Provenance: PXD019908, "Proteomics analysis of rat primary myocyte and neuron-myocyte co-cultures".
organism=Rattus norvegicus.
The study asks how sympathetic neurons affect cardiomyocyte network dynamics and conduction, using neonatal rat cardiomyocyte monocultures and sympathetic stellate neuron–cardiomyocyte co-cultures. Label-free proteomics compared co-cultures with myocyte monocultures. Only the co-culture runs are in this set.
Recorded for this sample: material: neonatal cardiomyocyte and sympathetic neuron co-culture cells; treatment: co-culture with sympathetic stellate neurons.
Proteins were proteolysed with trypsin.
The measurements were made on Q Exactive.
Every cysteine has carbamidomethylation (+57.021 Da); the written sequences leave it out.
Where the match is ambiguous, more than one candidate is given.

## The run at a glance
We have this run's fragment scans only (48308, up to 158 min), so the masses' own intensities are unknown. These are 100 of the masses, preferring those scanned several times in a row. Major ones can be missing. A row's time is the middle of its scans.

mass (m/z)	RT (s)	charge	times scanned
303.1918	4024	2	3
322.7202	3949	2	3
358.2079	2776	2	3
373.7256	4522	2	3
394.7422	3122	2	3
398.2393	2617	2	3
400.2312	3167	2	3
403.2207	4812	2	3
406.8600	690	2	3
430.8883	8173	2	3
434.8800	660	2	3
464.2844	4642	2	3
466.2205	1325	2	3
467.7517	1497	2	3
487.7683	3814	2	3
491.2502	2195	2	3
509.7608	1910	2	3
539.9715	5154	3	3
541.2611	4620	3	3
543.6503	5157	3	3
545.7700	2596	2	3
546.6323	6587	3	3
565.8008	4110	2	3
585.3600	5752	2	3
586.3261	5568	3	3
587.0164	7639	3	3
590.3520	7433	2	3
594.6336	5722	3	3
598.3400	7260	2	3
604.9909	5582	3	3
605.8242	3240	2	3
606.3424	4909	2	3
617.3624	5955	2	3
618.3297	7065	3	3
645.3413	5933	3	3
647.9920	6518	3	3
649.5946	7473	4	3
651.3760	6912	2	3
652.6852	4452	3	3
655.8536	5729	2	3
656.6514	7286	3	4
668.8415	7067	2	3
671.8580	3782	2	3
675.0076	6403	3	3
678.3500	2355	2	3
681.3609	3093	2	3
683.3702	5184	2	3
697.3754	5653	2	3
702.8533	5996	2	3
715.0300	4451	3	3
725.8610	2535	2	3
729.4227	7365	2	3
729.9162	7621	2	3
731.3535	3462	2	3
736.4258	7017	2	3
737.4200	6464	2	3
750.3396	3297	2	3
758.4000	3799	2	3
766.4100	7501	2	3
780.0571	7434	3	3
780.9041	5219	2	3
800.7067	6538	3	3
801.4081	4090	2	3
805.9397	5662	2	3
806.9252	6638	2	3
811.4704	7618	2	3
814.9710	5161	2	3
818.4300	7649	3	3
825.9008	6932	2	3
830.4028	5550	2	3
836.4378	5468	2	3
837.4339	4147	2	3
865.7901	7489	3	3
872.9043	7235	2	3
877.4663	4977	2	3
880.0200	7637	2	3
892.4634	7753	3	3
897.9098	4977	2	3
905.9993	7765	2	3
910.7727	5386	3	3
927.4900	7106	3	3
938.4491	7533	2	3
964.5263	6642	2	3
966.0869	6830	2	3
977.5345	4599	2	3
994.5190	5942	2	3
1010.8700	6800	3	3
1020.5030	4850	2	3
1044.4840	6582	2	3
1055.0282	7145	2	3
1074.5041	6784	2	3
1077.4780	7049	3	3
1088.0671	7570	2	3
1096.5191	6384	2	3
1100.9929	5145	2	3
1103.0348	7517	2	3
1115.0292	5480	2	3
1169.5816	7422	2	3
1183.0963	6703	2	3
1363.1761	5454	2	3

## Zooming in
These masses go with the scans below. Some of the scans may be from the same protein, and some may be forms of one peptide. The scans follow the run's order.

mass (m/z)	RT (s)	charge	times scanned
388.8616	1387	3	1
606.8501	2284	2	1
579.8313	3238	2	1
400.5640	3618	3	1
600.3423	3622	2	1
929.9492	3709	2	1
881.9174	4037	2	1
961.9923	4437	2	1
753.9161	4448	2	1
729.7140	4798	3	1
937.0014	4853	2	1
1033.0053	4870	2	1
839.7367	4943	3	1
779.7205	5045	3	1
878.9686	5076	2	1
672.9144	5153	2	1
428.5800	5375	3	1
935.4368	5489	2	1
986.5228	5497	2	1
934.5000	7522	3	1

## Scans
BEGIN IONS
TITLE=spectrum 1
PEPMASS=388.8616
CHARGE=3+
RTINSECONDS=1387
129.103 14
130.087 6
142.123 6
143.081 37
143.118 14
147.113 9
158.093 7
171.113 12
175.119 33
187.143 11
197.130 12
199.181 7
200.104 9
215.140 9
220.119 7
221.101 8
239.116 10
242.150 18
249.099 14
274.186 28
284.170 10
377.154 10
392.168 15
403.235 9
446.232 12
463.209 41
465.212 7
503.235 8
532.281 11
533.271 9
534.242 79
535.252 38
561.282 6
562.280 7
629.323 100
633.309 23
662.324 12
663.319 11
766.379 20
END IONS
Putative peptide: AAQQHPEEVR
Certainty: high, 99%
Protein: Dipeptidyl peptidase 3 (Dpp3, O55096)
What each peak is: 143.081 is b2 | 158.093 is y1-NH3 | 175.119 is y1 | 274.186 is y2 | 403.235 is y3 | 503.235 is y8-NH3²⁺ | 629.323 is y5 | 633.309 is b6 | 766.379 is y6

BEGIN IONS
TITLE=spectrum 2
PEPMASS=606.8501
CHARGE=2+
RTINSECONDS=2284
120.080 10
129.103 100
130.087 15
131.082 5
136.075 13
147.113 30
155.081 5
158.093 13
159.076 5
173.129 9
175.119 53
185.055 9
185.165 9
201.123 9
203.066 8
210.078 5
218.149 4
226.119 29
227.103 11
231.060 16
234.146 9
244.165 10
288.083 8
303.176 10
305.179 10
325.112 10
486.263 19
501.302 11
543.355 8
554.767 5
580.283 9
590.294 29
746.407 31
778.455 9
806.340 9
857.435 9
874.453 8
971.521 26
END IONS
Putative peptide: KLPQSASPVSAK
Certainty: high, 99%
Protein: Protein deacetylase HDAC6 (Hdac6, A0A8I6GM68)
What each peak is: 129.103 is y1-H2O | 130.087 is y1-NH3 | 147.113 is y1 | 201.123 is y2-NH3 | 218.149 is y2 | 305.179 is y3 | 486.263 is y10²⁺ | 501.302 is y5 | 746.407 is y8 | 857.435 is y9-NH3 | 874.453 is y9 | 971.521 is y10

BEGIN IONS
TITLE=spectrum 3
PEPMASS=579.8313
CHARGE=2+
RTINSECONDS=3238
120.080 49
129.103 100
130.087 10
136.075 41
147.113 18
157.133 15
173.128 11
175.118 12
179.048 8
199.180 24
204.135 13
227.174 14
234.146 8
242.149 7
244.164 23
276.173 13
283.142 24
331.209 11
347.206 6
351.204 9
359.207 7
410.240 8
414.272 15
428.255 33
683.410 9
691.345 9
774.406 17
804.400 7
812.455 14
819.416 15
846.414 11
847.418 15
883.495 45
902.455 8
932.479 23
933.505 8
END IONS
Putative peptide: FKAEAALPSPK
Certainty: high, 99%
Protein: AHNAK nucleoprotein (Ahnak, A0ABK0LFP9)
What each peak is: 120.080 is F immonium | 129.103 is y1-H2O | 130.087 is y1-NH3 | 147.113 is y1 | 244.164 is y2 | 276.173 is b2 | 347.206 is b3 | 410.240 is y4-H2O | 428.255 is y4 | 683.410 is y7 | 812.455 is y8 | 883.495 is y9

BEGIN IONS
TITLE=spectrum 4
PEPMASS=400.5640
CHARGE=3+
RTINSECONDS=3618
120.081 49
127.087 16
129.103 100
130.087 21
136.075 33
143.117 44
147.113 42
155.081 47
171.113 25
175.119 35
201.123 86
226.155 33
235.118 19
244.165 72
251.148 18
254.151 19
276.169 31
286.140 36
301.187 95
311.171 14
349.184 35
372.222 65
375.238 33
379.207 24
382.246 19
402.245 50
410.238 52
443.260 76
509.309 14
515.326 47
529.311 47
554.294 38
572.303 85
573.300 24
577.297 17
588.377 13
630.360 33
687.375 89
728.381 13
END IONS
Putative peptide: FKVPGVEAAGPK
Certainty: high, 99%
Protein: AHNAK nucleoprotein (Ahnak, A0ABK0LFP9)
What each peak is: 120.081 is F immonium | 127.087 is int. PG-CO | 129.103 is y1-H2O | 130.087 is y1-NH3 | 147.113 is y1 | 155.081 is int. PG | 226.155 is y2-H2O | 244.165 is y2 | 254.151 is int. VPG | 276.169 is b2 | 286.140 is int. GVE | 301.187 is y3 | 372.222 is y4 | 375.238 is b3 | 382.246 is int. KVPG | 443.260 is y5 | 529.311 is b5 | 554.294 is y6-H2O | 572.303 is y6 | 728.381 is y8

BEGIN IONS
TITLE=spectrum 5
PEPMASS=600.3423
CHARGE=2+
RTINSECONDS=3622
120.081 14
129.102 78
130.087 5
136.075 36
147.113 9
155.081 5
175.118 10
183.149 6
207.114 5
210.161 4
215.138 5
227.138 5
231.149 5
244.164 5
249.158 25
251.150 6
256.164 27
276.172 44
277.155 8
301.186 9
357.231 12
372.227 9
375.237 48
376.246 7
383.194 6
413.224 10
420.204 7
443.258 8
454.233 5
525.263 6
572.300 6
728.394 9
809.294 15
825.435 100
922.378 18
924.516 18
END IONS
Same neutral mass as scan 4, at another charge and at about the same time. The peaks in common include that scan's b3, y1, y2, y3, y4, y5, y6 and y8.
Putative peptide: FKVPGVEAAGPK
Certainty: high, 99%
Protein: AHNAK nucleoprotein (Ahnak, A0ABK0LFP9)
What each peak is: 120.081 is F immonium | 129.102 is y1-H2O | 130.087 is y1-NH3 | 147.113 is y1 | 155.081 is int. PG | 227.138 is y2-NH3 | 244.164 is y2 | 276.172 is b2 | 301.186 is y3 | 357.231 is b3-H2O | 372.227 is y4 | 375.237 is b3 | 383.194 is int. PGVE | 413.224 is y9²⁺ | 443.258 is y5 | 525.263 is int. PGVEAA | 572.300 is y6 | 728.394 is y8 | 825.435 is y9 | 924.516 is y10

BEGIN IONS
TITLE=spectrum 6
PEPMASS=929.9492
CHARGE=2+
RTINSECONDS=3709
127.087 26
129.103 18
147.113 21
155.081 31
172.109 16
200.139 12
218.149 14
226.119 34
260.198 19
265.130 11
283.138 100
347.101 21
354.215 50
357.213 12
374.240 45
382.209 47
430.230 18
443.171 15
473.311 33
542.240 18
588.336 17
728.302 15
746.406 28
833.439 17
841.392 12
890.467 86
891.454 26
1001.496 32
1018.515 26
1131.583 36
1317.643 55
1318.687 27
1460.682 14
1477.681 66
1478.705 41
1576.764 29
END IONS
Putative peptide: GPQVCGELQGSGTDVNLK
Certainty: high, 99%
Protein: AHNAK nucleoprotein (Ahnak, A0ABK0LFP9)
What each peak is: 127.087 is a2 | 129.103 is y1-H2O | 147.113 is y1 | 155.081 is b2 | 226.119 is int. PQ | 260.198 is y2 | 265.130 is b3-H2O | 283.138 is b3 | 347.101 is int. CGE | 354.215 is a4 | 357.213 is y3-NH3 | 374.240 is y3 | 382.209 is b4 | 473.311 is y4 | 542.240 is b5 | 588.336 is y5 | 728.302 is b7 | 746.406 is y7 | 833.439 is y8 | 841.392 is b8 | 890.467 is y9 | 1001.496 is y10-NH3 | 1018.515 is y10 | 1131.583 is y11 | 1317.643 is y13 | 1460.682 is y14-NH3 | 1477.681 is y14 | 1576.764 is y15

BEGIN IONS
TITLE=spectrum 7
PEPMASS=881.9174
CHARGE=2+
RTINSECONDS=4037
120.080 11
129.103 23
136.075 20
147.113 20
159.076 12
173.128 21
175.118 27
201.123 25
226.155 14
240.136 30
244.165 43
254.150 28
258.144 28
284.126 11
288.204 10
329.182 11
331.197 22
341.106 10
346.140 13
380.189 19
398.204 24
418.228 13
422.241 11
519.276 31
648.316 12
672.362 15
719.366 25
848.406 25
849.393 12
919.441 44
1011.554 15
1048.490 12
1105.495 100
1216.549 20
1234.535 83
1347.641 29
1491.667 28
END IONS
Putative peptide: ASLGSLEGEAEAETSSPK
Certainty: high, 99%
Protein: AHNAK nucleoprotein (Ahnak, A0ABK0LFP9)
What each peak is: 129.103 is y1-H2O | 147.113 is y1 | 159.076 is b2 | 173.128 is int. SL-CO | 201.123 is int. SL | 226.155 is y2-H2O | 240.136 is int. SLG-H2O | 244.165 is y2 | 254.150 is b3-H2O | 258.144 is int. SLG | 329.182 is b4 | 331.197 is y3 | 398.204 is b5-H2O | 418.228 is y4 | 519.276 is y5 | 648.316 is y6 | 719.366 is y7 | 848.406 is y8 | 919.441 is y9 | 1048.490 is y10 | 1105.495 is y11 | 1216.549 is y12-H2O | 1234.535 is y12 | 1347.641 is y13 | 1491.667 is y15

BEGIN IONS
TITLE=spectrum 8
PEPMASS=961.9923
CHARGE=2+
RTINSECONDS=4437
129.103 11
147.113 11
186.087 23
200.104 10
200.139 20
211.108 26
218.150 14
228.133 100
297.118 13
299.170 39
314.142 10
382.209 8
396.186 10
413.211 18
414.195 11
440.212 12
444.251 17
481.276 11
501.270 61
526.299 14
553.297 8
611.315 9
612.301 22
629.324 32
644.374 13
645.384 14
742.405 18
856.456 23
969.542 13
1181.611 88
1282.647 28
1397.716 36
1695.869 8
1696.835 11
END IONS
Putative peptide: VQANLDTPDINIQGPEAK
Certainty: high, 99%
Protein: AHNAK nucleoprotein (Ahnak, A0ABK0LFP9)
What each peak is: 129.103 is y1-H2O | 147.113 is y1 | 186.087 is int. AN | 200.104 is int. QA | 200.139 is a2 | 211.108 is b2-NH3 | 218.150 is y2 | 228.133 is b2 | 299.170 is b3 | 396.186 is b4-NH3 | 413.211 is b4 | 440.212 is int. PDIN | 444.251 is y4 | 501.270 is y5 | 526.299 is b5 | 553.297 is int. PDINI | 611.315 is y6-H2O | 612.301 is y6-NH3 | 629.324 is y6 | 742.405 is y7 | 856.456 is y8 | 969.542 is y9 | 1181.611 is y11 | 1282.647 is y12 | 1397.716 is y13 | 1695.869 is y16

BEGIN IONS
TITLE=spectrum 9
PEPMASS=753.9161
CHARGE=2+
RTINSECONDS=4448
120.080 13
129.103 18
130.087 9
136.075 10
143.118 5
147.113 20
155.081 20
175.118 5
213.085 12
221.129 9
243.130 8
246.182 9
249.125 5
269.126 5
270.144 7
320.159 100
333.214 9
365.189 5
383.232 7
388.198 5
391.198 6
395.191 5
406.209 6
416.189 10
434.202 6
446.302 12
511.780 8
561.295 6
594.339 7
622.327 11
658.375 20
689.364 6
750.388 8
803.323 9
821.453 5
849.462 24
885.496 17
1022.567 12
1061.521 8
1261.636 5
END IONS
Putative peptide: GSGIGLHGAVPDLSVK
Certainty: high, 99%
Protein: AHNAK nucleoprotein (Ahnak, A0ABK0LFP9)
What each peak is: 129.103 is y1-H2O | 130.087 is y1-NH3 | 147.113 is y1 | 246.182 is y2 | 333.214 is y3 | 446.302 is y4 | 511.780 is y10²⁺ | 594.339 is a7 | 622.327 is b7 | 658.375 is y6 | 750.388 is b9 | 849.462 is b10 | 885.496 is y9 | 1022.567 is y10 | 1061.521 is b12 | 1261.636 is b14

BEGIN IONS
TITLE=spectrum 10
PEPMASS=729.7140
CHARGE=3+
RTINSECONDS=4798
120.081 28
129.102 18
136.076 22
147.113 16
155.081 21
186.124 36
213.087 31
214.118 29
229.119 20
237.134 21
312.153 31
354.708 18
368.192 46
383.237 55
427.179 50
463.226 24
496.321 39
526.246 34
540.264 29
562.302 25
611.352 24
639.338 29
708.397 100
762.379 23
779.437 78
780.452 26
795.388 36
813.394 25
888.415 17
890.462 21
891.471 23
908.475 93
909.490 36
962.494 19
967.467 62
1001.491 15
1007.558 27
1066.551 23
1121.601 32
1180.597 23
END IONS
Putative peptide: VPDVDISSPGVNVEAPDIHVK
Certainty: high, 98%
Protein: AHNAK nucleoprotein (Ahnak, A0ABK0LFP9)
What each peak is: 129.102 is y1-H2O | 147.113 is y1 | 155.081 is int. PG | 186.124 is int. VN-CO | 213.087 is int. PD | 214.118 is int. VN | 229.119 is int. DI | 237.134 is int. HV | 312.153 is b3 | 354.708 is y6²⁺ | 368.192 is int. PGVN | 383.237 is y3 | 427.179 is int. PDVD | 463.226 is int. PDIH | 496.321 is y4 | 526.246 is b5 | 540.264 is int. PDVDI | 611.352 is y5 | 639.338 is b6 | 708.397 is y6 | 779.437 is y7 | 795.388 is b8-H2O | 813.394 is b8 | 890.462 is y8-H2O | 891.471 is y8-NH3 | 908.475 is y8 | 962.494 is b19-H2O²⁺ | 967.467 is b10 | 1007.558 is y9 | 1066.551 is b11 | 1121.601 is y10 | 1180.597 is b12

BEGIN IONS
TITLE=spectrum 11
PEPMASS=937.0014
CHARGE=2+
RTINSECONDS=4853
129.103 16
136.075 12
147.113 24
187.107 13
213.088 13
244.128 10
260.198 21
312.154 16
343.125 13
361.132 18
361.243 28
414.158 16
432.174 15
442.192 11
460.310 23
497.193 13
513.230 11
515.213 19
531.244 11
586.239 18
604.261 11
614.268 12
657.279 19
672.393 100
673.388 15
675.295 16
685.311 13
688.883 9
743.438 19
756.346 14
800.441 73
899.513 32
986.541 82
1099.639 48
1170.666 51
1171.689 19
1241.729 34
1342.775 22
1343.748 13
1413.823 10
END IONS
Putative peptide: VSGTDATAALSVGAPDVTLK
Certainty: high, 99%
Protein: AHNAK nucleoprotein (Ahnak, A0ABK0LFP9)
What each peak is: 129.103 is y1-H2O | 147.113 is y1 | 187.107 is b2 | 213.088 is int. PD | 244.128 is b3 | 260.198 is y2 | 312.154 is int. PDV | 361.132 is int. SGTD | 361.243 is y3 | 442.192 is b5-H2O | 460.310 is y4 | 513.230 is b6-H2O | 531.244 is b6 | 614.268 is b7-H2O | 672.393 is y6 | 685.311 is b8-H2O | 743.438 is y7 | 756.346 is b9-H2O | 800.441 is y8 | 899.513 is y9 | 986.541 is y10 | 1099.639 is y11 | 1170.666 is y12 | 1241.729 is y13 | 1342.775 is y14

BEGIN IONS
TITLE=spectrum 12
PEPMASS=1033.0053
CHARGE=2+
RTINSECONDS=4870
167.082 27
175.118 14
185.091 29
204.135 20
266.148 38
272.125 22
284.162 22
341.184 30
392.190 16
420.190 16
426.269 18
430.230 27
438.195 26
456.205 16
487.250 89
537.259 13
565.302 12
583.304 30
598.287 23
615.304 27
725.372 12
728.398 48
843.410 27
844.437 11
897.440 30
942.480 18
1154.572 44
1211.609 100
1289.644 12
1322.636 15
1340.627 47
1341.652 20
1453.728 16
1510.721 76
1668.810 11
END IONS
Putative peptide: GDVPSVGLEGPDVDLQGPEGK
Certainty: high, 99%
Protein: AHNAK nucleoprotein (Ahnak, A0ABK0LFP9)
What each peak is: 167.082 is int. PS-H2O | 185.091 is int. PS | 204.135 is y2 | 266.148 is int. VPS-H2O | 272.125 is b3 | 284.162 is int. VPS | 341.184 is int. PSVG | 430.230 is y4 | 438.195 is b5-H2O | 456.205 is b5 | 487.250 is y5 | 537.259 is b6-H2O | 583.304 is int. PSVGLE | 598.287 is y6-NH3 | 615.304 is y6 | 725.372 is b8 | 728.398 is y7 | 843.410 is y8 | 897.440 is y18²⁺ | 942.480 is y9 | 1154.572 is y11 | 1211.609 is y12 | 1322.636 is y13-H2O | 1340.627 is y13 | 1453.728 is y14 | 1510.721 is y15

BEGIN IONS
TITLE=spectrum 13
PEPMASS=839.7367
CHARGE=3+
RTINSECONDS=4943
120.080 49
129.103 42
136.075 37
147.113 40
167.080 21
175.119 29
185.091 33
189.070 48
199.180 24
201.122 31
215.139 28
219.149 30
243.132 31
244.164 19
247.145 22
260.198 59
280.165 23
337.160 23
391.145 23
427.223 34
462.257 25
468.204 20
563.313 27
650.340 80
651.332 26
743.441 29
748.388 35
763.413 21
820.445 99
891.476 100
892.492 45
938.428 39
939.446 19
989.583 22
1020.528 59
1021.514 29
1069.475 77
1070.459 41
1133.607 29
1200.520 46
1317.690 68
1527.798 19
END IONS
Putative peptide: MGGGSTEIHAQMPSLEAGLSTSDIK
Certainty: high, 99%
Protein: AHNAK nucleoprotein (Ahnak, A0ABK0LFP9)
What each peak is: 129.103 is y1-H2O | 147.113 is y1 | 167.080 is int. PS-H2O | 185.091 is int. PS | 189.070 is b2 | 201.122 is int. SL | 215.139 is int. EI-CO | 243.132 is int. EI | 260.198 is y2 | 337.160 is int. HAQ | 391.145 is int. STSD | 427.223 is int. PSLE | 462.257 is y4 | 468.204 is int. HAQM | 563.313 is y5 | 650.340 is y6 | 763.413 is y7 | 820.445 is y8 | 891.476 is y9 | 1020.528 is y10 | 1069.475 is b11 | 1133.607 is y11 | 1200.520 is b12 | 1317.690 is y13

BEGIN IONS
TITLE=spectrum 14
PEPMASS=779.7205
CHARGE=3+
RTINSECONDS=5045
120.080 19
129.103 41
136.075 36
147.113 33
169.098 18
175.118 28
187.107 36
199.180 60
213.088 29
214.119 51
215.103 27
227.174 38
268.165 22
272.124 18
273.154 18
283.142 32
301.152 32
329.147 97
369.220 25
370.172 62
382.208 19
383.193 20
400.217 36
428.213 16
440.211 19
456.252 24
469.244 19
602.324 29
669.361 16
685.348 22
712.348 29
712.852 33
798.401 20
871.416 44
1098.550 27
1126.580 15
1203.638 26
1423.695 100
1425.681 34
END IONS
Putative peptide: GGVDVSGGVSVPDINLGEGHMNVK
Certainty: fairly high, 90%
Protein: AHNAK nucleoprotein (Ahnak, A0ABK0LFP9)
What each peak is: 129.103 is y1-H2O | 147.113 is y1 | 214.119 is b3 | 272.124 is int. GVD | 301.152 is a4 | 329.147 is b4 | 400.217 is a5 | 428.213 is b5 | 440.211 is int. PDIN | 685.348 is y6 | 712.348 is y13²⁺ | 712.852 is y13²⁺ iso1 | 871.416 is y8 | 1098.550 is y10 | 1423.695 is y13

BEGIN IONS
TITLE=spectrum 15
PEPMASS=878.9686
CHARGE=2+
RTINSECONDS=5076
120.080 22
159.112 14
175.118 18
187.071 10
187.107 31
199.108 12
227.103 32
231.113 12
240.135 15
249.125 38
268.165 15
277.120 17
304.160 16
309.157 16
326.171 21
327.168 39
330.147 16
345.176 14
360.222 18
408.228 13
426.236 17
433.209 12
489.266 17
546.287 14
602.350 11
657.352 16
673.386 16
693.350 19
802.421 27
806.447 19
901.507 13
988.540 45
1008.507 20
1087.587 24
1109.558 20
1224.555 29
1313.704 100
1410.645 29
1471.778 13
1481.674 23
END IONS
Putative peptide: VSVGTPEVSVEALEGGVK
Certainty: high, 99%
Protein: AHNAK nucleoprotein (Ahnak, A0ABK0LFP9)
What each peak is: 159.112 is a2 | 187.071 is int. EG | 187.107 is b2 | 199.108 is int. TP | 227.103 is int. PE | 268.165 is b3-H2O | 326.171 is int. PEV | 345.176 is int. SVGT | 360.222 is y4 | 426.236 is b5-H2O | 489.266 is y5 | 602.350 is y6 | 657.352 is y13²⁺ | 673.386 is y7 | 802.421 is y8 | 901.507 is y9 | 988.540 is y10 | 1087.587 is y11 | 1313.704 is y13 | 1471.778 is y15

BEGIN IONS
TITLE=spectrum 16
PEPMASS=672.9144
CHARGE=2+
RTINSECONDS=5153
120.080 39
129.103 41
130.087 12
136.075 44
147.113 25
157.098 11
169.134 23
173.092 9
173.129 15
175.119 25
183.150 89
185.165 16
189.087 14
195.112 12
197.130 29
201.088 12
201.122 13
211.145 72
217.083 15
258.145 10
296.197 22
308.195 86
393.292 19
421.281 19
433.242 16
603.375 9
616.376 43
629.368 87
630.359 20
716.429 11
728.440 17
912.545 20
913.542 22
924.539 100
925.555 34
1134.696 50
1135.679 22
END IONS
Putative peptide: LPPIPVVPVSAQK
Certainty: high, 99%
Protein: Mitochondrial import receptor subunit TOM34 (Tomm34, Q3KRD5)
What each peak is: 129.103 is y1-H2O | 130.087 is y1-NH3 | 147.113 is y1 | 169.134 is int. PV-CO | 183.150 is a2 | 195.112 is int. PP | 197.130 is int. PV | 211.145 is b2 | 258.145 is y2-NH3 | 296.197 is int. PVV | 308.195 is b3 | 421.281 is b4 | 433.242 is y4 | 616.376 is y12²⁺ | 629.368 is y6 | 728.440 is y7 | 924.539 is y9 | 1134.696 is y11

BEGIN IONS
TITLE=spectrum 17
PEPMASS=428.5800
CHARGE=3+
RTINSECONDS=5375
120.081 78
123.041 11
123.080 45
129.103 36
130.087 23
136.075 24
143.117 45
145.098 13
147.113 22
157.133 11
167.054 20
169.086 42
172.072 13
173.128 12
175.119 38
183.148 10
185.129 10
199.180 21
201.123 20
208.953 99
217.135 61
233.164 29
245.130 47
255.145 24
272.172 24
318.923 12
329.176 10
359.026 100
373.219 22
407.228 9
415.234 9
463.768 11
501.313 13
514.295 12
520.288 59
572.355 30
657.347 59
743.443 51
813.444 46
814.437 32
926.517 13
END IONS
Putative peptide: LPFLGVHFTPR
Certainty: high, 99%
Protein: L-2-hydroxyglutarate dehydrogenase, mitochondrial (L2hgdh, D3ZVS2)
What each peak is: 120.081 is F immonium | 175.119 is y1 | 183.148 is a2 | 255.145 is y2-NH3 | 272.172 is y2 | 329.176 is y5²⁺ | 373.219 is y3 | 407.228 is y7²⁺ | 415.234 is int. PFLG | 463.768 is y8²⁺ | 520.288 is y4 | 657.347 is y5 | 813.444 is y7 | 926.517 is y8

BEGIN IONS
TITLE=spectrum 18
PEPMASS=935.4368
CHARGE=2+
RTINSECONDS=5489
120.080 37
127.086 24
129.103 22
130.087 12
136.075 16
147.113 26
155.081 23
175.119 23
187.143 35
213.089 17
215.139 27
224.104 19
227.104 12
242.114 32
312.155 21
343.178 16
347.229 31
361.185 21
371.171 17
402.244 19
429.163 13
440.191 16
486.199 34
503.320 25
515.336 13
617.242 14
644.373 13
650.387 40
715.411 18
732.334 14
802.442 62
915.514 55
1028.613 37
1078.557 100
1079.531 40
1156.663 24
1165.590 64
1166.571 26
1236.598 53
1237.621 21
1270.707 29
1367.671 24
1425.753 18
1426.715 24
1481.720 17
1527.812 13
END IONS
Putative peptide: GPSFNMASPESDFGVSLK
Certainty: high, 99%
Protein: AHNAK nucleoprotein (Ahnak, A0ABK0LFP9)
What each peak is: 120.080 is F immonium | 127.086 is a2 | 129.103 is y1-H2O | 130.087 is y1-NH3 | 147.113 is y1 | 155.081 is b2 | 224.104 is b3-H2O | 227.104 is int. PE | 242.114 is b3 | 347.229 is y3 | 371.171 is b4-H2O | 429.163 is int. PESD | 486.199 is b5-NH3 | 503.320 is y5 | 617.242 is b6-NH3 | 650.387 is y6 | 732.334 is y14-H2O²⁺ | 1078.557 is y10 | 1165.590 is y11 | 1236.598 is y12 | 1367.671 is y13 | 1481.720 is y14

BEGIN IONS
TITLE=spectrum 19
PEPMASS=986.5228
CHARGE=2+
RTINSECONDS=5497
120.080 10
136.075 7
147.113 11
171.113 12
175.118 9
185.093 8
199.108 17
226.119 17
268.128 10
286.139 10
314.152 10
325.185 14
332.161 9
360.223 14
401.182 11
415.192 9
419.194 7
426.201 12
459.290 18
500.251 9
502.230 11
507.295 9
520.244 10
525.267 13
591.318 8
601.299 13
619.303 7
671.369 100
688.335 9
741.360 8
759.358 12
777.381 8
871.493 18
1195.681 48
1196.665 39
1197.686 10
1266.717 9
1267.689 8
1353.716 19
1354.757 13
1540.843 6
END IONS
Putative peptide: TPSFSVSAPQVSIPDVNVK
Certainty: high, 99%
Protein: AHNAK nucleoprotein (Ahnak, A0ABK0LFP9)
What each peak is: 120.080 is F immonium | 147.113 is y1 | 171.113 is a2 | 185.093 is int. PS | 199.108 is b2 | 226.119 is int. PQ | 268.128 is b3-H2O | 286.139 is b3 | 314.152 is int. PSF-H2O | 332.161 is int. PSF | 360.223 is y3 | 415.192 is b4-H2O | 419.194 is int. PSFS | 426.201 is int. PDVN | 459.290 is y4 | 502.230 is b5-H2O | 520.244 is b5 | 525.267 is int. PDVNV | 591.318 is a6 | 601.299 is b6-H2O | 619.303 is b6 | 671.369 is y6 | 688.335 is b7-H2O | 759.358 is b8-H2O | 777.381 is b8 | 871.493 is y8 | 1195.681 is y11 | 1266.717 is y12 | 1353.716 is y13

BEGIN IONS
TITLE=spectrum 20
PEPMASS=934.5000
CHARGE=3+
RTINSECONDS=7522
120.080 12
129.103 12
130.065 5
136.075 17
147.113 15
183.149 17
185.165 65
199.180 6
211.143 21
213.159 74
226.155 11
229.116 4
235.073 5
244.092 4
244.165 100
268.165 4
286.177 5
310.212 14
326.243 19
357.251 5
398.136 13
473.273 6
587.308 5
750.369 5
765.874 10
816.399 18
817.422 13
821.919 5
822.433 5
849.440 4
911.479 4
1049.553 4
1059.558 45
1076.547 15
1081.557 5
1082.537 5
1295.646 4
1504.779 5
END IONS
Putative peptide: none found

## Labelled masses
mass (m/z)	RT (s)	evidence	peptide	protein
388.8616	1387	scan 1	AAQQHPEEVR	Dpp3
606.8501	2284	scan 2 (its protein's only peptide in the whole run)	KLPQSASPVSAK	Hdac6 (rests on one peptide)
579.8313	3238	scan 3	FKAEAALPSPK	Ahnak
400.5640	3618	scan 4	FKVPGVEAAGPK	Ahnak
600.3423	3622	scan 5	FKVPGVEAAGPK	Ahnak
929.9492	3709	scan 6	GPQVCGELQGSGTDVNLK	Ahnak
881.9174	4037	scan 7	ASLGSLEGEAEAETSSPK	Ahnak
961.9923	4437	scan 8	VQANLDTPDINIQGPEAK	Ahnak
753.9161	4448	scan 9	GSGIGLHGAVPDLSVK	Ahnak
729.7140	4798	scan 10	VPDVDISSPGVNVEAPDIHVK	Ahnak
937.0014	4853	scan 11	VSGTDATAALSVGAPDVTLK	Ahnak
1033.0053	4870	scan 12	GDVPSVGLEGPDVDLQGPEGK	Ahnak
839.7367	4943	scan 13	MGGGSTEIHAQMPSLEAGLSTSDIK	Ahnak
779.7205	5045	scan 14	GGVDVSGGVSVPDINLGEGHMNVK	Ahnak
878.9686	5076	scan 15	VSVGTPEVSVEALEGGVK	Ahnak
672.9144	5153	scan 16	LPPIPVVPVSAQK	Tomm34
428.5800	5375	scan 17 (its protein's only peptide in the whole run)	LPFLGVHFTPR	L2hgdh (rests on one peptide)
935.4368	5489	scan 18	GPSFNMASPESDFGVSLK	Ahnak
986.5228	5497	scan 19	TPSFSVSAPQVSIPDVNVK	Ahnak
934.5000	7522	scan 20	not assigned	-

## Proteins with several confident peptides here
- Scans 3, 4, 5, 6, 7, 8, 9, 10, 11, 12, 13, 14, 15, 18 and 19: 14 peptides of AHNAK nucleoprotein (Ahnak, A0ABK0LFP9). These scans cover residues 4904-4914, 4921-4941, 4945-4956, 4966-4983, 4986-5004, 5012-5032, 5050-5074, 5149-5168, 5187-5204, 5228-5245, 5324-5357, 5363-5386 and 5543-5560 of its 5678 residues.